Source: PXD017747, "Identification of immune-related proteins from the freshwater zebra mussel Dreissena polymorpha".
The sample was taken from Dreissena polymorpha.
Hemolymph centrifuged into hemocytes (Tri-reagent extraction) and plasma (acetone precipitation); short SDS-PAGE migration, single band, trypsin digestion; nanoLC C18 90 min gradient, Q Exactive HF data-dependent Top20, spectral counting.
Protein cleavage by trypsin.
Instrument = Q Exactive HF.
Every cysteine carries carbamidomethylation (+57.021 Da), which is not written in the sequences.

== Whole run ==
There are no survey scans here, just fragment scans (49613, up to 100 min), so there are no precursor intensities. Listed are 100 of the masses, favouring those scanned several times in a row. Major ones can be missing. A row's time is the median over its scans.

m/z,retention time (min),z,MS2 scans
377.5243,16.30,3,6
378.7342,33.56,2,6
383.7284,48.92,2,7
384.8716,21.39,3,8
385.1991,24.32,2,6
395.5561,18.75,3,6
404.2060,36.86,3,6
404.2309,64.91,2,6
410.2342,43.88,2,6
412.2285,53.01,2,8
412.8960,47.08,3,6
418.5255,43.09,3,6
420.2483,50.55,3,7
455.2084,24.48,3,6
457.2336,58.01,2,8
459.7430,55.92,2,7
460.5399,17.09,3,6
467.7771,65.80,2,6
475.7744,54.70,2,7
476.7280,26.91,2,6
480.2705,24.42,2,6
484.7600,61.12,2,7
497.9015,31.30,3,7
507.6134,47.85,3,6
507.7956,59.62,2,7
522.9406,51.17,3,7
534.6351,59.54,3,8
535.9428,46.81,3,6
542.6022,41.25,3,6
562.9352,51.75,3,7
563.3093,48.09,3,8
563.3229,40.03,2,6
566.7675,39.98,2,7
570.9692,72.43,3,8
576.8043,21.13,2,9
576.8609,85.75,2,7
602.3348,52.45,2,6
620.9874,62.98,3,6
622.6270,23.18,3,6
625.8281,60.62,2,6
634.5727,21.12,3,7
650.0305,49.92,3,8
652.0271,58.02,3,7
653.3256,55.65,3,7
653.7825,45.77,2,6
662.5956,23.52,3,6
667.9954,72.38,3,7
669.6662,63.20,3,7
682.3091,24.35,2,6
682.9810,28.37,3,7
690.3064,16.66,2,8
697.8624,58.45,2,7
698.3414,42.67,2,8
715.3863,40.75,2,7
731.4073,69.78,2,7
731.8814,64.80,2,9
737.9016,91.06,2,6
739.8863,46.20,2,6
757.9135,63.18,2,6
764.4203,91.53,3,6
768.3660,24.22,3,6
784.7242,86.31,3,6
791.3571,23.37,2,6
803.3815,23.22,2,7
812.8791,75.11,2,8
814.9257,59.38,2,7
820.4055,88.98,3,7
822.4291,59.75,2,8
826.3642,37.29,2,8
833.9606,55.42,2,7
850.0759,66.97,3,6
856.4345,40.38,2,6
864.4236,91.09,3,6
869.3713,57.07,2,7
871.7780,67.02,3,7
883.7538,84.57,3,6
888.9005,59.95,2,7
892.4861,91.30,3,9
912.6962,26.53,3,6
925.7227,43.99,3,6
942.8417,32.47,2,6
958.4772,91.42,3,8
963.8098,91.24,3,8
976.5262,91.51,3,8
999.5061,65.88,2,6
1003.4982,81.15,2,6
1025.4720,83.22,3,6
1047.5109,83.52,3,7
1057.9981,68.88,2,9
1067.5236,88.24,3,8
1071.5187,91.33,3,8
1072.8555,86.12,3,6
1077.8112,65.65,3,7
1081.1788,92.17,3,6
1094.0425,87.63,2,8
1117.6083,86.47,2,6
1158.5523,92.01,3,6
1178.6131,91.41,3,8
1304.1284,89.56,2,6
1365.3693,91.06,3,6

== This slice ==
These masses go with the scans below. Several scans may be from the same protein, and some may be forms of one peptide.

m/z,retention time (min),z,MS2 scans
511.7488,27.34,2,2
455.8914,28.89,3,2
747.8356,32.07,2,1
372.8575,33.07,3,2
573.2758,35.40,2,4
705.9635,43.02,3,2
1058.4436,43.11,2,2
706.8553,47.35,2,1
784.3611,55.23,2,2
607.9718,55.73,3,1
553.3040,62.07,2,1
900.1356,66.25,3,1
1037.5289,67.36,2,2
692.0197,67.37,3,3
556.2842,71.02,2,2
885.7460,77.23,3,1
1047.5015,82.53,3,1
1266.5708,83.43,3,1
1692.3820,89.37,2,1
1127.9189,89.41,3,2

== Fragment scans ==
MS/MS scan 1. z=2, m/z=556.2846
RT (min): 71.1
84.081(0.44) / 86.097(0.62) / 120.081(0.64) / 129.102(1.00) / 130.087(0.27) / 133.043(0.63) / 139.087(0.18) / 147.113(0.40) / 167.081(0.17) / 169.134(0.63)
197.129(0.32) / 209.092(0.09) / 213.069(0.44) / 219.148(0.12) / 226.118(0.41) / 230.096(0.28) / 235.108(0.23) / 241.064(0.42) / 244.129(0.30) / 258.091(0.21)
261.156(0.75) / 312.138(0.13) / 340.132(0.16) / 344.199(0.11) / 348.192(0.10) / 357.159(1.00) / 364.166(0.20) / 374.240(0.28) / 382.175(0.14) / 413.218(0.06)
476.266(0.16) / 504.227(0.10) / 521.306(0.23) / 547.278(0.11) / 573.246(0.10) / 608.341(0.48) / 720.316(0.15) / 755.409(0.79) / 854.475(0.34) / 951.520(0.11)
Suggested sequence: CPVFSFLNK (prob. 99%)
From: FAS1 domain-containing protein (DPMN_120420, A0A9D4GN94)
Fragment annotation:
84.081: imm(K-NH3)
86.097: imm(L/I)
120.081: imm(F)
129.102: y(1)-H2O
130.087: y(1)-NH3
133.043: a(1)
147.113: y(1)
169.134: internal PV-CO
197.129: internal PV
230.096: a(2)
235.108: internal FS
244.129: y(2)-NH3
258.091: b(2)
261.156: y(2)
344.199: internal PVF
348.192: internal SFL
357.159: b(3)
364.166: internal FSF-H2O
374.240: y(3)
382.175: internal FSF
476.266: y(8)(2+)
504.227: b(4)
521.306: y(4)
547.278: precursor-H2O(2+)
573.246: b(5)-H2O
608.341: y(5)
720.316: b(6)-H2O
755.409: y(6)
854.475: y(7)
951.520: y(8)

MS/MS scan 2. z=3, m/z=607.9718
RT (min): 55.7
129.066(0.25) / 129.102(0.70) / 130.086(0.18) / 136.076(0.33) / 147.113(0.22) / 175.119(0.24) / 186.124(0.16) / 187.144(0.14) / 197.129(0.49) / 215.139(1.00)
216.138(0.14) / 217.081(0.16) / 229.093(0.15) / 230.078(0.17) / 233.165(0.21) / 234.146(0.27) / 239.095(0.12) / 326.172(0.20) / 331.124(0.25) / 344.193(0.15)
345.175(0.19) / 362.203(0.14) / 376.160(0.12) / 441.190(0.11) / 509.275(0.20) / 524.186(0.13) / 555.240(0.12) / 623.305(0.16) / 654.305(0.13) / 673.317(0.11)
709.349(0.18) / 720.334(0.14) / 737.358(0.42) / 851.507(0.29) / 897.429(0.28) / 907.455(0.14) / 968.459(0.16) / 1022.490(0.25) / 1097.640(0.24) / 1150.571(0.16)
Suggested sequence: EITDNVKDAVNNFQSK (prob. 99%)
From: a variant or close relative of Apple domain-containing protein (DPMN_077637, A0A9D3YR08)
Fragment annotation:
129.102: y(1)-H2O
130.086: y(1)-NH3
147.113: y(1)
215.139: a(2)
216.138: y(2)-H2O
217.081: internal TD
229.093: internal NN
230.078: internal DN
234.146: y(2)
326.172: b(3)-H2O
331.124: internal TDN
344.193: y(3)-H2O
345.175: y(3)-NH3
362.203: y(3)
376.160: internal NNF
441.190: b(4)-H2O
509.275: y(4)
555.240: b(5)-H2O
623.305: y(5)
654.305: b(6)-H2O
720.334: y(6)-NH3
737.358: y(6)
897.429: b(8)-H2O
907.455: y(8)
968.459: b(9)-H2O
1022.490: y(9)
1150.571: y(10)

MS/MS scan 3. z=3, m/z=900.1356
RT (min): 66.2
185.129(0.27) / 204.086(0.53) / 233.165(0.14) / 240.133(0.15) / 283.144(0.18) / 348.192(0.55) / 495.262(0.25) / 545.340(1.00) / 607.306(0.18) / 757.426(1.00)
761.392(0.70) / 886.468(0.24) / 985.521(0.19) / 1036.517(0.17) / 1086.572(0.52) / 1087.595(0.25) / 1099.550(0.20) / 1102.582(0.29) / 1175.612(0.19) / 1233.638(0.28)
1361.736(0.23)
Suggested sequence: IAYFIQAGNDKDKFTVEPDTGVIR as its M+1 isotope (prob. 90%)
From: Uncharacterized protein (DPMN_104299, A0A9D4H7G7)
Fragment annotation:
185.129: b(2)
348.192: b(3)
495.262: b(4)
545.340: y(5)
757.426: y(7)
886.468: y(8)
985.521: y(9)
1036.517: y(19)-H2O(2+)
1086.572: y(10)
1175.612: y(21)(2+)
1233.638: y(11)
1361.736: y(12)

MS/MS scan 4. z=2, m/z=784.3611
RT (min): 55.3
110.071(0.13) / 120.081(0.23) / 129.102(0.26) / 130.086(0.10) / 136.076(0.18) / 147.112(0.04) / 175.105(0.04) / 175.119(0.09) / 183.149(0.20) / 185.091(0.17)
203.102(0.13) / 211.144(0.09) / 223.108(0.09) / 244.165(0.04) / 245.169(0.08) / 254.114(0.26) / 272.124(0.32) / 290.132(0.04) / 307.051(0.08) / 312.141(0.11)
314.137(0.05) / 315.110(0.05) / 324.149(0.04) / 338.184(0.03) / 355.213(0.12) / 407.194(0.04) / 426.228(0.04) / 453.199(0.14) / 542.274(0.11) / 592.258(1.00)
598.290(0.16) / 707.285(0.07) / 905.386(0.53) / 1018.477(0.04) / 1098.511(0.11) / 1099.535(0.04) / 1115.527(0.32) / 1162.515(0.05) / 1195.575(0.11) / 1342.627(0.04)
Suggested sequence: no peptide assigned

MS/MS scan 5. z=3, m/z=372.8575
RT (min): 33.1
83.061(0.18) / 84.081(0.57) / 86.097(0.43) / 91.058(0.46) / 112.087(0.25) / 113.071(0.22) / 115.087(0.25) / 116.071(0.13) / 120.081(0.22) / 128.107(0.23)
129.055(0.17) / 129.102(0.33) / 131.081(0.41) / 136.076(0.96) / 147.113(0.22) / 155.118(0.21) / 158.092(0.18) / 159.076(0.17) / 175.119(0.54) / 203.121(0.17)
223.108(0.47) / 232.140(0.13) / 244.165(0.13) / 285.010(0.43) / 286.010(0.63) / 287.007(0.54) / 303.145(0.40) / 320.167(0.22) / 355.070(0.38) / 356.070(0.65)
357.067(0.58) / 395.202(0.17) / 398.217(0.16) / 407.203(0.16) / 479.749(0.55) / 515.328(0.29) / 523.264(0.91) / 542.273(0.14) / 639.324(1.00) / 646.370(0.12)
Suggested sequence: ASYRPFYGR (prob. 99%)
From: Sushi domain-containing protein (DPMN_149980, A0A9D4FIF1)
Fragment annotation:
112.087: imm(R-NH3)
120.081: imm(F)
131.081: a(2)
136.076: imm(Y)
158.092: y(1)-NH3
159.076: b(2)
175.119: y(1)
232.140: y(2)
320.167: y(5)(2+)
395.202: y(3)
398.217: y(6)(2+)
407.203: internal SYR
479.749: y(7)(2+)
523.264: y(8)(2+)
542.273: y(4)
639.324: y(5)

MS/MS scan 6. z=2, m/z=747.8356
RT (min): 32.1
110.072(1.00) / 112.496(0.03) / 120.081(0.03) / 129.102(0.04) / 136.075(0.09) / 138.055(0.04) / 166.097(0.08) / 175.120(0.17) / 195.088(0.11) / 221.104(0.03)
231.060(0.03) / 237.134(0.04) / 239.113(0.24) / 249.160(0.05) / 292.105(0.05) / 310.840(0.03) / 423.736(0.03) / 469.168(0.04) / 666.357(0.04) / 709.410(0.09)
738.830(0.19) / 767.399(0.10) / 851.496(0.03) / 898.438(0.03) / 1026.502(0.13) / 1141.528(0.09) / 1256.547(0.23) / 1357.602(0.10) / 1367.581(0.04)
Suggested sequence: HTDDQMTGYVATR (prob. 99%)
From: mitogen-activated protein kinase (DPMN_122133, A0A9D4JU70)
Fragment annotation:
110.072: imm(H)
136.075: imm(Y)
175.120: y(1)
221.104: b(2)-H2O
231.060: internal DD
239.113: b(2)
469.168: b(4)
666.357: y(6)
738.830: precursor-H2O(2+)
767.399: y(7)
898.438: y(8)
1026.502: y(9)
1141.528: y(10)
1256.547: y(11)
1357.602: y(12)

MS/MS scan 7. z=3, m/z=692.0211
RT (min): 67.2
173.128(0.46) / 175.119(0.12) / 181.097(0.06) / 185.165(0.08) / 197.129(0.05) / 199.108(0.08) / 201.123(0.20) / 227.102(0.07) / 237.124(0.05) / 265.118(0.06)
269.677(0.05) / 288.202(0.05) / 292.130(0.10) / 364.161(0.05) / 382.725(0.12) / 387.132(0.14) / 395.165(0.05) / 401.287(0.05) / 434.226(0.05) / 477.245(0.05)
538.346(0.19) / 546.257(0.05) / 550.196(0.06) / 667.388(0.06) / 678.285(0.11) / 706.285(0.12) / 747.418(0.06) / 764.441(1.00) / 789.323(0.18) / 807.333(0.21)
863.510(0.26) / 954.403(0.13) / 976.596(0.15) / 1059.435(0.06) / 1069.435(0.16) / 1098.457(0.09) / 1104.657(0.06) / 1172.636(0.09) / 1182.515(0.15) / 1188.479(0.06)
Suggested sequence: CPEYGVTYQIVPEHIIR (prob. 99%)
From: Apple domain-containing protein (DPMN_077637, A0A9D3YR08)
Fragment annotation:
173.128: internal VT-CO
175.119: y(1)
197.129: internal VP
199.108: internal PE-CO
201.123: internal VT
227.102: internal PE
237.124: internal TY-CO
265.118: internal TY
269.677: y(4)(2+)
288.202: y(2)
292.130: internal YQ
364.161: internal PEH
382.725: y(6)(2+)
387.132: b(3)
401.287: y(3)
477.245: internal PEHI
538.346: y(4)
546.257: internal PEYGV
550.196: b(4)
667.388: y(5)
706.285: b(6)
747.418: y(6)-NH3
764.441: y(6)
789.323: b(7)-H2O
807.333: b(7)
863.510: y(7)
976.596: y(8)
1098.457: b(9)
1104.657: y(9)

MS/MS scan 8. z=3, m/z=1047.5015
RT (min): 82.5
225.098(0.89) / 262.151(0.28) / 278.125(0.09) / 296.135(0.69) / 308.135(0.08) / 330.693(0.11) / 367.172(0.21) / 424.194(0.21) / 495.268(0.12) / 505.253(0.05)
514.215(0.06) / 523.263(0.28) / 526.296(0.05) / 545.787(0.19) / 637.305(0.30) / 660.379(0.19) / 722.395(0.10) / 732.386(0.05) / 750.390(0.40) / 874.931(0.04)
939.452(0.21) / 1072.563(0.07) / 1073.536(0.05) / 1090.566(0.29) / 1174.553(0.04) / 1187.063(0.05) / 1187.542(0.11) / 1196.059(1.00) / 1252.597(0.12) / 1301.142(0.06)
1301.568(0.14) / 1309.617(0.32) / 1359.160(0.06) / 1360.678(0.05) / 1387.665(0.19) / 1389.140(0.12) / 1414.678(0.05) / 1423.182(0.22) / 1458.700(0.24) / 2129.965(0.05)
Suggested sequence: SHAAGVNIPAETDETEAEIDAMIDRLESR (prob. 90%)
From: Apple domain-containing protein (DPMN_077637, A0A9D3YR08)
Fragment annotation:
225.098: b(2)
262.151: y(2)
278.125: b(3)-H2O
296.135: b(3)
330.693: y(5)(2+)
367.172: b(4)
424.194: b(5)
495.268: a(6)
505.253: b(6)-H2O
514.215: internal PAETD
523.263: b(6)
545.787: y(9)(2+)
637.305: b(7)
660.379: y(5)
722.395: a(8)
732.386: b(8)-H2O
750.390: b(8)
874.931: y(15)(2+)
939.452: y(16)(2+)
1072.563: y(9)-H2O
1073.536: y(9)-NH3
1090.566: y(9)
1187.542: y(21)-NH3(2+)
1196.059: y(21)(2+)
1252.597: y(22)(2+)
1309.617: y(23)(2+)
1359.160: y(24)(2+)
1387.665: y(25)(2+)
1414.678: y(26)-NH3(2+)
1423.182: y(26)(2+)
1458.700: y(27)(2+)

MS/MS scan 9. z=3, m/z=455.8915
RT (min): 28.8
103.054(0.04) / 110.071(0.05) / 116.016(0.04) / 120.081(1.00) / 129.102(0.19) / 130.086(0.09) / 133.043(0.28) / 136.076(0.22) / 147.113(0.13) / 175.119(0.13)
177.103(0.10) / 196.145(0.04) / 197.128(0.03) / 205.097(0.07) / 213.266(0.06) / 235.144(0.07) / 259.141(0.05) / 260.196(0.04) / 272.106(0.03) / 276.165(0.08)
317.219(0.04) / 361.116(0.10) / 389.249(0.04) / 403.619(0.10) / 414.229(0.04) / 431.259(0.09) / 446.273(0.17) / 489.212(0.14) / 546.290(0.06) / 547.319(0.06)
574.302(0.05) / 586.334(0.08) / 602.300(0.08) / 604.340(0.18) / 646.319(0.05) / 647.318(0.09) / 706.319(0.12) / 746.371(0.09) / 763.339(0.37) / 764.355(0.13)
Suggested sequence: not identified

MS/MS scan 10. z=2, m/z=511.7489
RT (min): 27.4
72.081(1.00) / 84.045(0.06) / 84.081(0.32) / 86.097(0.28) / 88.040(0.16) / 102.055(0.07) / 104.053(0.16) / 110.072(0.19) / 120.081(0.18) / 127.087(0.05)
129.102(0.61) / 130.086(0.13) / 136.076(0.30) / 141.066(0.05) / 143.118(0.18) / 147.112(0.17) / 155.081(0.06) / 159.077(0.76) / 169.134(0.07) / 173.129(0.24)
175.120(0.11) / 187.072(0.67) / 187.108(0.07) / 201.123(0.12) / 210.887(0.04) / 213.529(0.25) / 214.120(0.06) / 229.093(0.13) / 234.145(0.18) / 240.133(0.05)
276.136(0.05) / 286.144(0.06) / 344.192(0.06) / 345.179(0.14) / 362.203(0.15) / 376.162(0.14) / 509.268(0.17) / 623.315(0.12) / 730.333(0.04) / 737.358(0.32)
Against scan 2, the neutral mass is about 799.41 Da lighter. Recurring here: scan 2's y(1), y(2), y(3), y(4), y(5) and y(6).
Suggested sequence: DAVNNFQSK (prob. 99%)
From: Apple domain-containing protein (DPMN_077637, A0A9D3YR08)
Fragment annotation:
72.081: imm(V)
84.045: imm(Q-NH3)
84.081: imm(K-NH3)
88.040: a(1)
120.081: imm(F)
129.102: y(1)-H2O
130.086: y(1)-NH3
147.112: y(1)
159.077: a(2)
187.072: b(2)
214.120: internal VN
229.093: internal NN
234.145: y(2)
276.136: internal FQ
286.144: b(3)
344.192: y(3)-H2O
345.179: y(3)-NH3
362.203: y(3)
376.162: internal NNF
509.268: y(4)
623.315: y(5)
737.358: y(6)

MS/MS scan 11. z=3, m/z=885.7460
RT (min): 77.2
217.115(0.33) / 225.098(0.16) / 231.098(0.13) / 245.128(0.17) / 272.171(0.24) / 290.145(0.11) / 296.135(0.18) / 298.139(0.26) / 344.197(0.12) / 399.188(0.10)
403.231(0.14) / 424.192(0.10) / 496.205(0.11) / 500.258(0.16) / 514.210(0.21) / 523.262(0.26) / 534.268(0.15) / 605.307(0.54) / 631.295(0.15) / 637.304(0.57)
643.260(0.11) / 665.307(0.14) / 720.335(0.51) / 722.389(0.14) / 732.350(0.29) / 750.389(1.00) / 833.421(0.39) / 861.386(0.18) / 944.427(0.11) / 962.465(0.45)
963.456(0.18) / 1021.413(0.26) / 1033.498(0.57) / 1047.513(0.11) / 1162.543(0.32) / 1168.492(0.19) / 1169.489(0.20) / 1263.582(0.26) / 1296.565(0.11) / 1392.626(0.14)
Relative to scan 8, this peptide measures about 485.27 Da lighter. The peaks in common include scan 8's b(2), b(3), b(5), b(6), b(7) and b(8). Shifted by that mass: that scan's y(9) to 605.307 (y(5) here).
Suggested sequence: SHAAGVNIPAETDETEAEIDAMIDR (prob. 99%)
From: Apple domain-containing protein (DPMN_077637, A0A9D3YR08)
Fragment annotation:
225.098: b(2)
231.098: internal ET
290.145: y(2)
296.135: b(3)
298.139: internal PAE
399.188: internal PAET
403.231: y(3)
424.192: b(5)
514.210: internal PAETD
523.262: b(6)
534.268: y(4)
605.307: y(5)
637.304: b(7)
643.260: internal PAETDE
720.335: y(6)
722.389: a(8)
750.389: b(8)
833.421: y(7)
944.427: y(17)-H2O(2+)
962.465: y(8)
1033.498: y(9)
1047.513: b(11)
1162.543: y(10)
1263.582: b(13)
1392.626: b(14)

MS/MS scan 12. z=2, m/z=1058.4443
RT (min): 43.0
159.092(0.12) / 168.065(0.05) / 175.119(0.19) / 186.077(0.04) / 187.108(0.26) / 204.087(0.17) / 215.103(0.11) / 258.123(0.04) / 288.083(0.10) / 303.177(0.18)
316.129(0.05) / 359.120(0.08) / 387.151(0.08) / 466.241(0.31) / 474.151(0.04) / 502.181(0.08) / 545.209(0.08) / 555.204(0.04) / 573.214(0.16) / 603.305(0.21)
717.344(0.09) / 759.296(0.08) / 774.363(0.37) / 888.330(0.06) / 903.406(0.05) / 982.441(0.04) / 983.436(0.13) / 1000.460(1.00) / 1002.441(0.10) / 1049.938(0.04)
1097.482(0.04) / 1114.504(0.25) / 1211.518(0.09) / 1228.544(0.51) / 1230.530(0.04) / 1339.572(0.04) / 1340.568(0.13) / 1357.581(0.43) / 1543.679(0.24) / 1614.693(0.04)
Suggested sequence: DVGDDAWENNPEGNHYQR (prob. 99%)
From: Apple domain-containing protein (DPMN_077637, A0A9D3YR08)
Fragment annotation:
159.092: imm(W)
175.119: y(1)
187.108: a(2)
215.103: b(2)
258.123: internal AW
288.083: internal GDD
303.177: y(2)
316.129: internal WE
359.120: internal GDDA
387.151: b(4)
466.241: y(3)
502.181: b(5)
555.204: b(6)-H2O
573.214: b(6)
603.305: y(4)
717.344: y(5)
759.296: b(7)
774.363: y(6)
888.330: b(8)
903.406: y(7)
982.441: y(8)-H2O
983.436: y(8)-NH3
1000.460: y(8)
1097.482: y(9)-NH3
1114.504: y(9)
1211.518: y(10)-NH3
1228.544: y(10)
1339.572: y(11)-H2O
1340.568: y(11)-NH3
1357.581: y(11)
1543.679: y(12)
1614.693: y(13)

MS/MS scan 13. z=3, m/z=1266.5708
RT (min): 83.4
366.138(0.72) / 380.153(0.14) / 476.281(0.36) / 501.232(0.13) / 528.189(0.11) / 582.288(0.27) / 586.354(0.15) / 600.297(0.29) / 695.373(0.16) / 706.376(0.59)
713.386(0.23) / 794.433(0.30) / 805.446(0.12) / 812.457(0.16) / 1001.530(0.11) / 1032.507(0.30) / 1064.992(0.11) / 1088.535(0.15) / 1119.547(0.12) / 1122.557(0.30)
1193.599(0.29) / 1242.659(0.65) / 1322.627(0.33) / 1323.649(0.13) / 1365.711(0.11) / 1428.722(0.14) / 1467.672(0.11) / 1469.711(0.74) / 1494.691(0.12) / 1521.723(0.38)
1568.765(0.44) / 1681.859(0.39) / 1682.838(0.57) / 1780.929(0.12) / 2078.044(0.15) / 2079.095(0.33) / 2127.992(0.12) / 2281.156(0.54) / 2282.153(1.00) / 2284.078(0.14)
Suggested sequence: unidentified

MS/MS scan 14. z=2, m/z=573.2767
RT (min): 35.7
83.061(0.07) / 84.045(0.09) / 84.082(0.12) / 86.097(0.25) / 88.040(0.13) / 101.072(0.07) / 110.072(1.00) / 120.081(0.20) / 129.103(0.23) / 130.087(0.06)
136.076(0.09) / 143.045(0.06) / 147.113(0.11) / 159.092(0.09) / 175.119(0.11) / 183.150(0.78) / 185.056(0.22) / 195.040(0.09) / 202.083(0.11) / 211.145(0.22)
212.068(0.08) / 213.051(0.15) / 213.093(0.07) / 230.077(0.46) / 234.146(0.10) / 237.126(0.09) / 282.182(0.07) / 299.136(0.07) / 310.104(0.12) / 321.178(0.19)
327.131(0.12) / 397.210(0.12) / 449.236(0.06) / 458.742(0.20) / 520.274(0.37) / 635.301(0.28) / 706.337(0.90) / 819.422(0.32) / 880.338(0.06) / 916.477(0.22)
Suggested sequence: no confident match

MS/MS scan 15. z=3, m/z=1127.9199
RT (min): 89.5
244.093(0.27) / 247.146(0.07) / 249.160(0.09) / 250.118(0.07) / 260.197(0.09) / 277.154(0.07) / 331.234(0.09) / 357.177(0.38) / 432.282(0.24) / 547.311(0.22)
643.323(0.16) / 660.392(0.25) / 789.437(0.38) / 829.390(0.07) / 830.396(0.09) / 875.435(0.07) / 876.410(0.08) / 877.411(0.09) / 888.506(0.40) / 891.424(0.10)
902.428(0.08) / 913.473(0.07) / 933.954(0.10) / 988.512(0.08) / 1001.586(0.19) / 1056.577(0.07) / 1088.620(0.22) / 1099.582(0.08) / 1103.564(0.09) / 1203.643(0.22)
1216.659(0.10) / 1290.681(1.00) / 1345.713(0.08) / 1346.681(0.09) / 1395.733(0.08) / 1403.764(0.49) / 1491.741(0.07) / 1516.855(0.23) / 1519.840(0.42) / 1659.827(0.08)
Suggested sequence: INEMTSSLVKLENENYLISDSLVELDTALK (prob. 99%)
From: Apple domain-containing protein (DPMN_077637, A0A9D3YR08)
Fragment annotation:
244.093: internal NE
249.160: internal YL-CO
260.197: y(2)
277.154: internal YL
331.234: y(3)
357.177: b(3)
432.282: y(4)
547.311: y(5)
660.392: y(6)
789.437: y(7)
876.410: b(8)
888.506: y(8)
1001.586: y(9)
1088.620: y(10)
1103.564: b(10)
1203.643: y(11)
1216.659: b(11)
1290.681: y(12)
1345.713: b(12)
1403.764: y(13)
1516.855: y(14)

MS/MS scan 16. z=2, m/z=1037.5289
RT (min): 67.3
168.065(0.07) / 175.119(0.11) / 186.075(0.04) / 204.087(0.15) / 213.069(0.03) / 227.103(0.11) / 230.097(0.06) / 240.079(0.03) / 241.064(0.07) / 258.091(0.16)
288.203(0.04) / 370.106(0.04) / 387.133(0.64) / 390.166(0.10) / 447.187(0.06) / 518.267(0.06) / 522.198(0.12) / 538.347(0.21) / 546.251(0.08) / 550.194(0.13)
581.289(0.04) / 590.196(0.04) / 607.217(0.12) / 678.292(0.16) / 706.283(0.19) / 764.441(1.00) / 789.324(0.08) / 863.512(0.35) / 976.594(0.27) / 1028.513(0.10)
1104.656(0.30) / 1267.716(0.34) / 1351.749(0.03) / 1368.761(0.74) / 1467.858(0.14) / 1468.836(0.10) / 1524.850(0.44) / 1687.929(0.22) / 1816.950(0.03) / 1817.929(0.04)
Same neutral mass as scan 7, at another charge and at about the same time. The peaks in common include scan 7's b(6), y(1), y(2), y(4), y(6), y(7), y(8) and y(9).
Suggested sequence: CPEYGVTYQIVPEHIIR (prob. 99%)
From: Apple domain-containing protein (DPMN_077637, A0A9D3YR08)
Fragment annotation:
175.119: y(1)
227.103: internal PE
230.097: a(2)
240.079: b(2)-H2O
258.091: b(2)
288.203: y(2)
387.133: b(3)
390.166: internal PEY
447.187: internal PEYG
522.198: a(4)
538.347: y(4)
550.194: b(4)
607.217: b(5)
678.292: a(6)
706.283: b(6)
764.441: y(6)
789.324: b(7)-H2O
863.512: y(7)
976.594: y(8)
1028.513: precursor-H2O(2+)
1104.656: y(9)
1267.716: y(10)
1351.749: y(11)-NH3
1368.761: y(11)
1524.850: y(13)
1687.929: y(14)
1816.950: y(15)

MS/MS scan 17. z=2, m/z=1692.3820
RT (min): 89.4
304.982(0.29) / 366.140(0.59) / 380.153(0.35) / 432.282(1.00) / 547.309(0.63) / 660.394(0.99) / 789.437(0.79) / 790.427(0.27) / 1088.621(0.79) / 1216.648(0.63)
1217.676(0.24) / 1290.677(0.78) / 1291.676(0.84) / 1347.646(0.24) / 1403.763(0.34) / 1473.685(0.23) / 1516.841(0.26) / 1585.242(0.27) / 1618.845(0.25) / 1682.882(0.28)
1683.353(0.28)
Suggested sequence: INEMTSSLVKLENENYLISDSLVELDTALK as its M+2 isotope (prob. 85%); something else (prob. 15%)
From: Apple domain-containing protein (DPMN_077637, A0A9D3YR08)
Fragment annotation:
432.282: y(4)
547.309: y(5)
660.394: y(6)
789.437: y(7)
1088.621: y(10)
1290.677: y(12)
1291.676: y(12) isotope
1403.763: y(13)
1516.841: y(14)

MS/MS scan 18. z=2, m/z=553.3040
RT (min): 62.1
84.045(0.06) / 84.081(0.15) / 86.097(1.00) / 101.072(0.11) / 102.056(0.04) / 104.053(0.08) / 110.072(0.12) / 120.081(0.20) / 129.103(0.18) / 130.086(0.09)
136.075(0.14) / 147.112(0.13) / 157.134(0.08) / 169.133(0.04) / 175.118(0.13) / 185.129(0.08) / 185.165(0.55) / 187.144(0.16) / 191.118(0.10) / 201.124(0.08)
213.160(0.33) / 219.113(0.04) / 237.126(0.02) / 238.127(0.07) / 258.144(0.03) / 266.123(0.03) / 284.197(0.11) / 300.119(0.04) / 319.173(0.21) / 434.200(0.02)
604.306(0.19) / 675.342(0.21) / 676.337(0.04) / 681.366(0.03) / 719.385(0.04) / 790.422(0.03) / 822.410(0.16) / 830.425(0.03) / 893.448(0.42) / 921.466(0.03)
Suggested sequence: VIAFAGLDSGR (prob. 99%)
From: Uncharacterized protein (DPMN_104299, A0A9D4H7G7)
Fragment annotation:
86.097: imm(L/I)
120.081: imm(F)
157.134: internal IA-CO
175.118: y(1)
185.129: internal IA
185.165: a(2)
191.118: internal AF-CO
213.160: b(2)
219.113: internal AF
284.197: b(3)
319.173: y(3)
434.200: y(4)
604.306: y(6)
675.342: y(7)
822.410: y(8)
893.448: y(9)

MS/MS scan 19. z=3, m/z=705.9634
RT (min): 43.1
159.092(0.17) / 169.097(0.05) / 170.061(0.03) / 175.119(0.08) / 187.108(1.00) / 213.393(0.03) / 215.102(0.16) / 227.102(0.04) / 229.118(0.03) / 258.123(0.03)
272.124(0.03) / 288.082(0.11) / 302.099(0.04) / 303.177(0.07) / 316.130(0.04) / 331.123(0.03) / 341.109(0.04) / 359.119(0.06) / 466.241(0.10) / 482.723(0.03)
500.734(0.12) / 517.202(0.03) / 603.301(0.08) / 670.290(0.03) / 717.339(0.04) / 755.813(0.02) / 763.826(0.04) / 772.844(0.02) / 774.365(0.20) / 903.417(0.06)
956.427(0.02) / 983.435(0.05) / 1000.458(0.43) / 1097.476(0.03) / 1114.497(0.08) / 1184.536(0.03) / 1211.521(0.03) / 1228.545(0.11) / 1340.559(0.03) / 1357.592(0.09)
The same neutral mass as scan 12, at another charge and at about the same time. Recurring here: that scan's y(3), y(4), y(5), y(6), y(8), y(9), y(10) and y(11).
Suggested sequence: DVGDDAWENNPEGNHYQR (prob. 99%)
From: Apple domain-containing protein (DPMN_077637, A0A9D3YR08)
Fragment annotation:
159.092: imm(W)
175.119: y(1)
187.108: a(2)
215.102: b(2)
227.102: internal PE
258.123: internal AW
272.124: b(3)
288.082: internal GDD
302.099: internal DDA
303.177: y(2)
316.130: internal WE
359.119: internal GDDA
466.241: y(3)
500.734: y(8)(2+)
603.301: y(4)
670.290: y(11)-H2O(2+)
717.339: y(5)
763.826: y(12)-NH3(2+)
774.365: y(6)
983.435: y(8)-NH3
1000.458: y(8)
1097.476: y(9)-NH3
1114.497: y(9)
1211.521: y(10)-NH3
1228.545: y(10)
1340.559: y(11)-NH3
1357.592: y(11)

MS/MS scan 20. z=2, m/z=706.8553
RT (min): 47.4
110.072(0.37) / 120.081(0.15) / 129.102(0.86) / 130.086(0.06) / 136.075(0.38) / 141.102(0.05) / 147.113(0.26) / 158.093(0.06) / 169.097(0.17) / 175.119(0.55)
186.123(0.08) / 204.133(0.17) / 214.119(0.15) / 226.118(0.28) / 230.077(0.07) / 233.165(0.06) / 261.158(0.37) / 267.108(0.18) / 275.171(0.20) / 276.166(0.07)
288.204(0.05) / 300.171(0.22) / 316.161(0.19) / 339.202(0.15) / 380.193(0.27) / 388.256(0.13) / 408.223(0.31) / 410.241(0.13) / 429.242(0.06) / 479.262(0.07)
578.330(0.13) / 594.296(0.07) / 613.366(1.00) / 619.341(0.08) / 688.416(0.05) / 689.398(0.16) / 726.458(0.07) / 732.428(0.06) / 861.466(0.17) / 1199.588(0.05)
Suggested sequence: VNDDENIPQLAGK (prob. 99%)
From: FAS1 domain-containing protein (DPMN_120420, A0A9D4GN94)
Fragment annotation:
129.102: y(1)-H2O
130.086: y(1)-NH3
147.113: y(1)
186.123: a(2)
204.133: y(2)
214.119: b(2)
275.171: y(3)
339.202: internal IPQ
388.256: y(4)
410.241: internal PQLA
613.366: y(6)
726.458: y(7)
1199.588: y(11)

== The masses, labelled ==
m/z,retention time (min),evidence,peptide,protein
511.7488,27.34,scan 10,DAVNNFQSK,Apple domain-containing protein (A0A9D3YR08)
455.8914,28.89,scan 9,no label,-
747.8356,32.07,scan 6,HTDDQMTGYVATR,mitogen-activated protein kinase (A0A9D4JU70)
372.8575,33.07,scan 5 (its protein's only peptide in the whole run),ASYRPFYGR,Sushi domain-containing protein (A0A9D4FIF1) (rests on one peptide)
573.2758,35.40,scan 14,no label,-
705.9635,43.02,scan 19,DVGDDAWENNPEGNHYQR,Apple domain-containing protein (A0A9D3YR08)
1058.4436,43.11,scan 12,DVGDDAWENNPEGNHYQR,Apple domain-containing protein (A0A9D3YR08)
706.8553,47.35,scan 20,VNDDENIPQLAGK,FAS1 domain-containing protein (A0A9D4GN94)
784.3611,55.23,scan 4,no label,-
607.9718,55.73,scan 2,EITDNVKDAVNNFQSK,a variant or close relative of Apple domain-containing protein (A0A9D3YR08)
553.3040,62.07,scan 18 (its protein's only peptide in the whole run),VIAFAGLDSGR,Uncharacterized protein (A0A9D4H7G7) (rests on one peptide)
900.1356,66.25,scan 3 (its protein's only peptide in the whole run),IAYFIQAGNDKDKFTVEPDTGVIR as its M+1 isotope,Uncharacterized protein (A0A9D4H7G7) (rests on one peptide)
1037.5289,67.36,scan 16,CPEYGVTYQIVPEHIIR,Apple domain-containing protein (A0A9D3YR08)
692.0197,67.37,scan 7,CPEYGVTYQIVPEHIIR,Apple domain-containing protein (A0A9D3YR08)
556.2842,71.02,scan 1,CPVFSFLNK,FAS1 domain-containing protein (A0A9D4GN94)
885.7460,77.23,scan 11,SHAAGVNIPAETDETEAEIDAMIDR,Apple domain-containing protein (A0A9D3YR08)
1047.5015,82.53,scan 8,SHAAGVNIPAETDETEAEIDAMIDRLESR,Apple domain-containing protein (A0A9D3YR08)
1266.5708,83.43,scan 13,no label,-
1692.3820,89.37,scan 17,INEMTSSLVKLENENYLISDSLVELDTALK as its M+2 isotope,Apple domain-containing protein (A0A9D3YR08)
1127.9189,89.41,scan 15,INEMTSSLVKLENENYLISDSLVELDTALK,Apple domain-containing protein (A0A9D3YR08)

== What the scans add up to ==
- Scans 1 and 20: 2 peptides of FAS1 domain-containing protein (DPMN_120420, A0A9D4GN94). These scans cover residues 41-53 and 189-197 of its 345 residues.
- Scans 2, 7, 8, 10, 11, 12, 15, 16, 17 and 19: 7 peptides of Apple domain-containing protein (DPMN_077637, A0A9D3YR08) or of its close relatives.
- Scans 3 and 18: 2 peptides of Uncharacterized protein (DPMN_104299, A0A9D4H7G7). These scans cover residues 1008-1031 and 1339-1349 of its 2440 residues.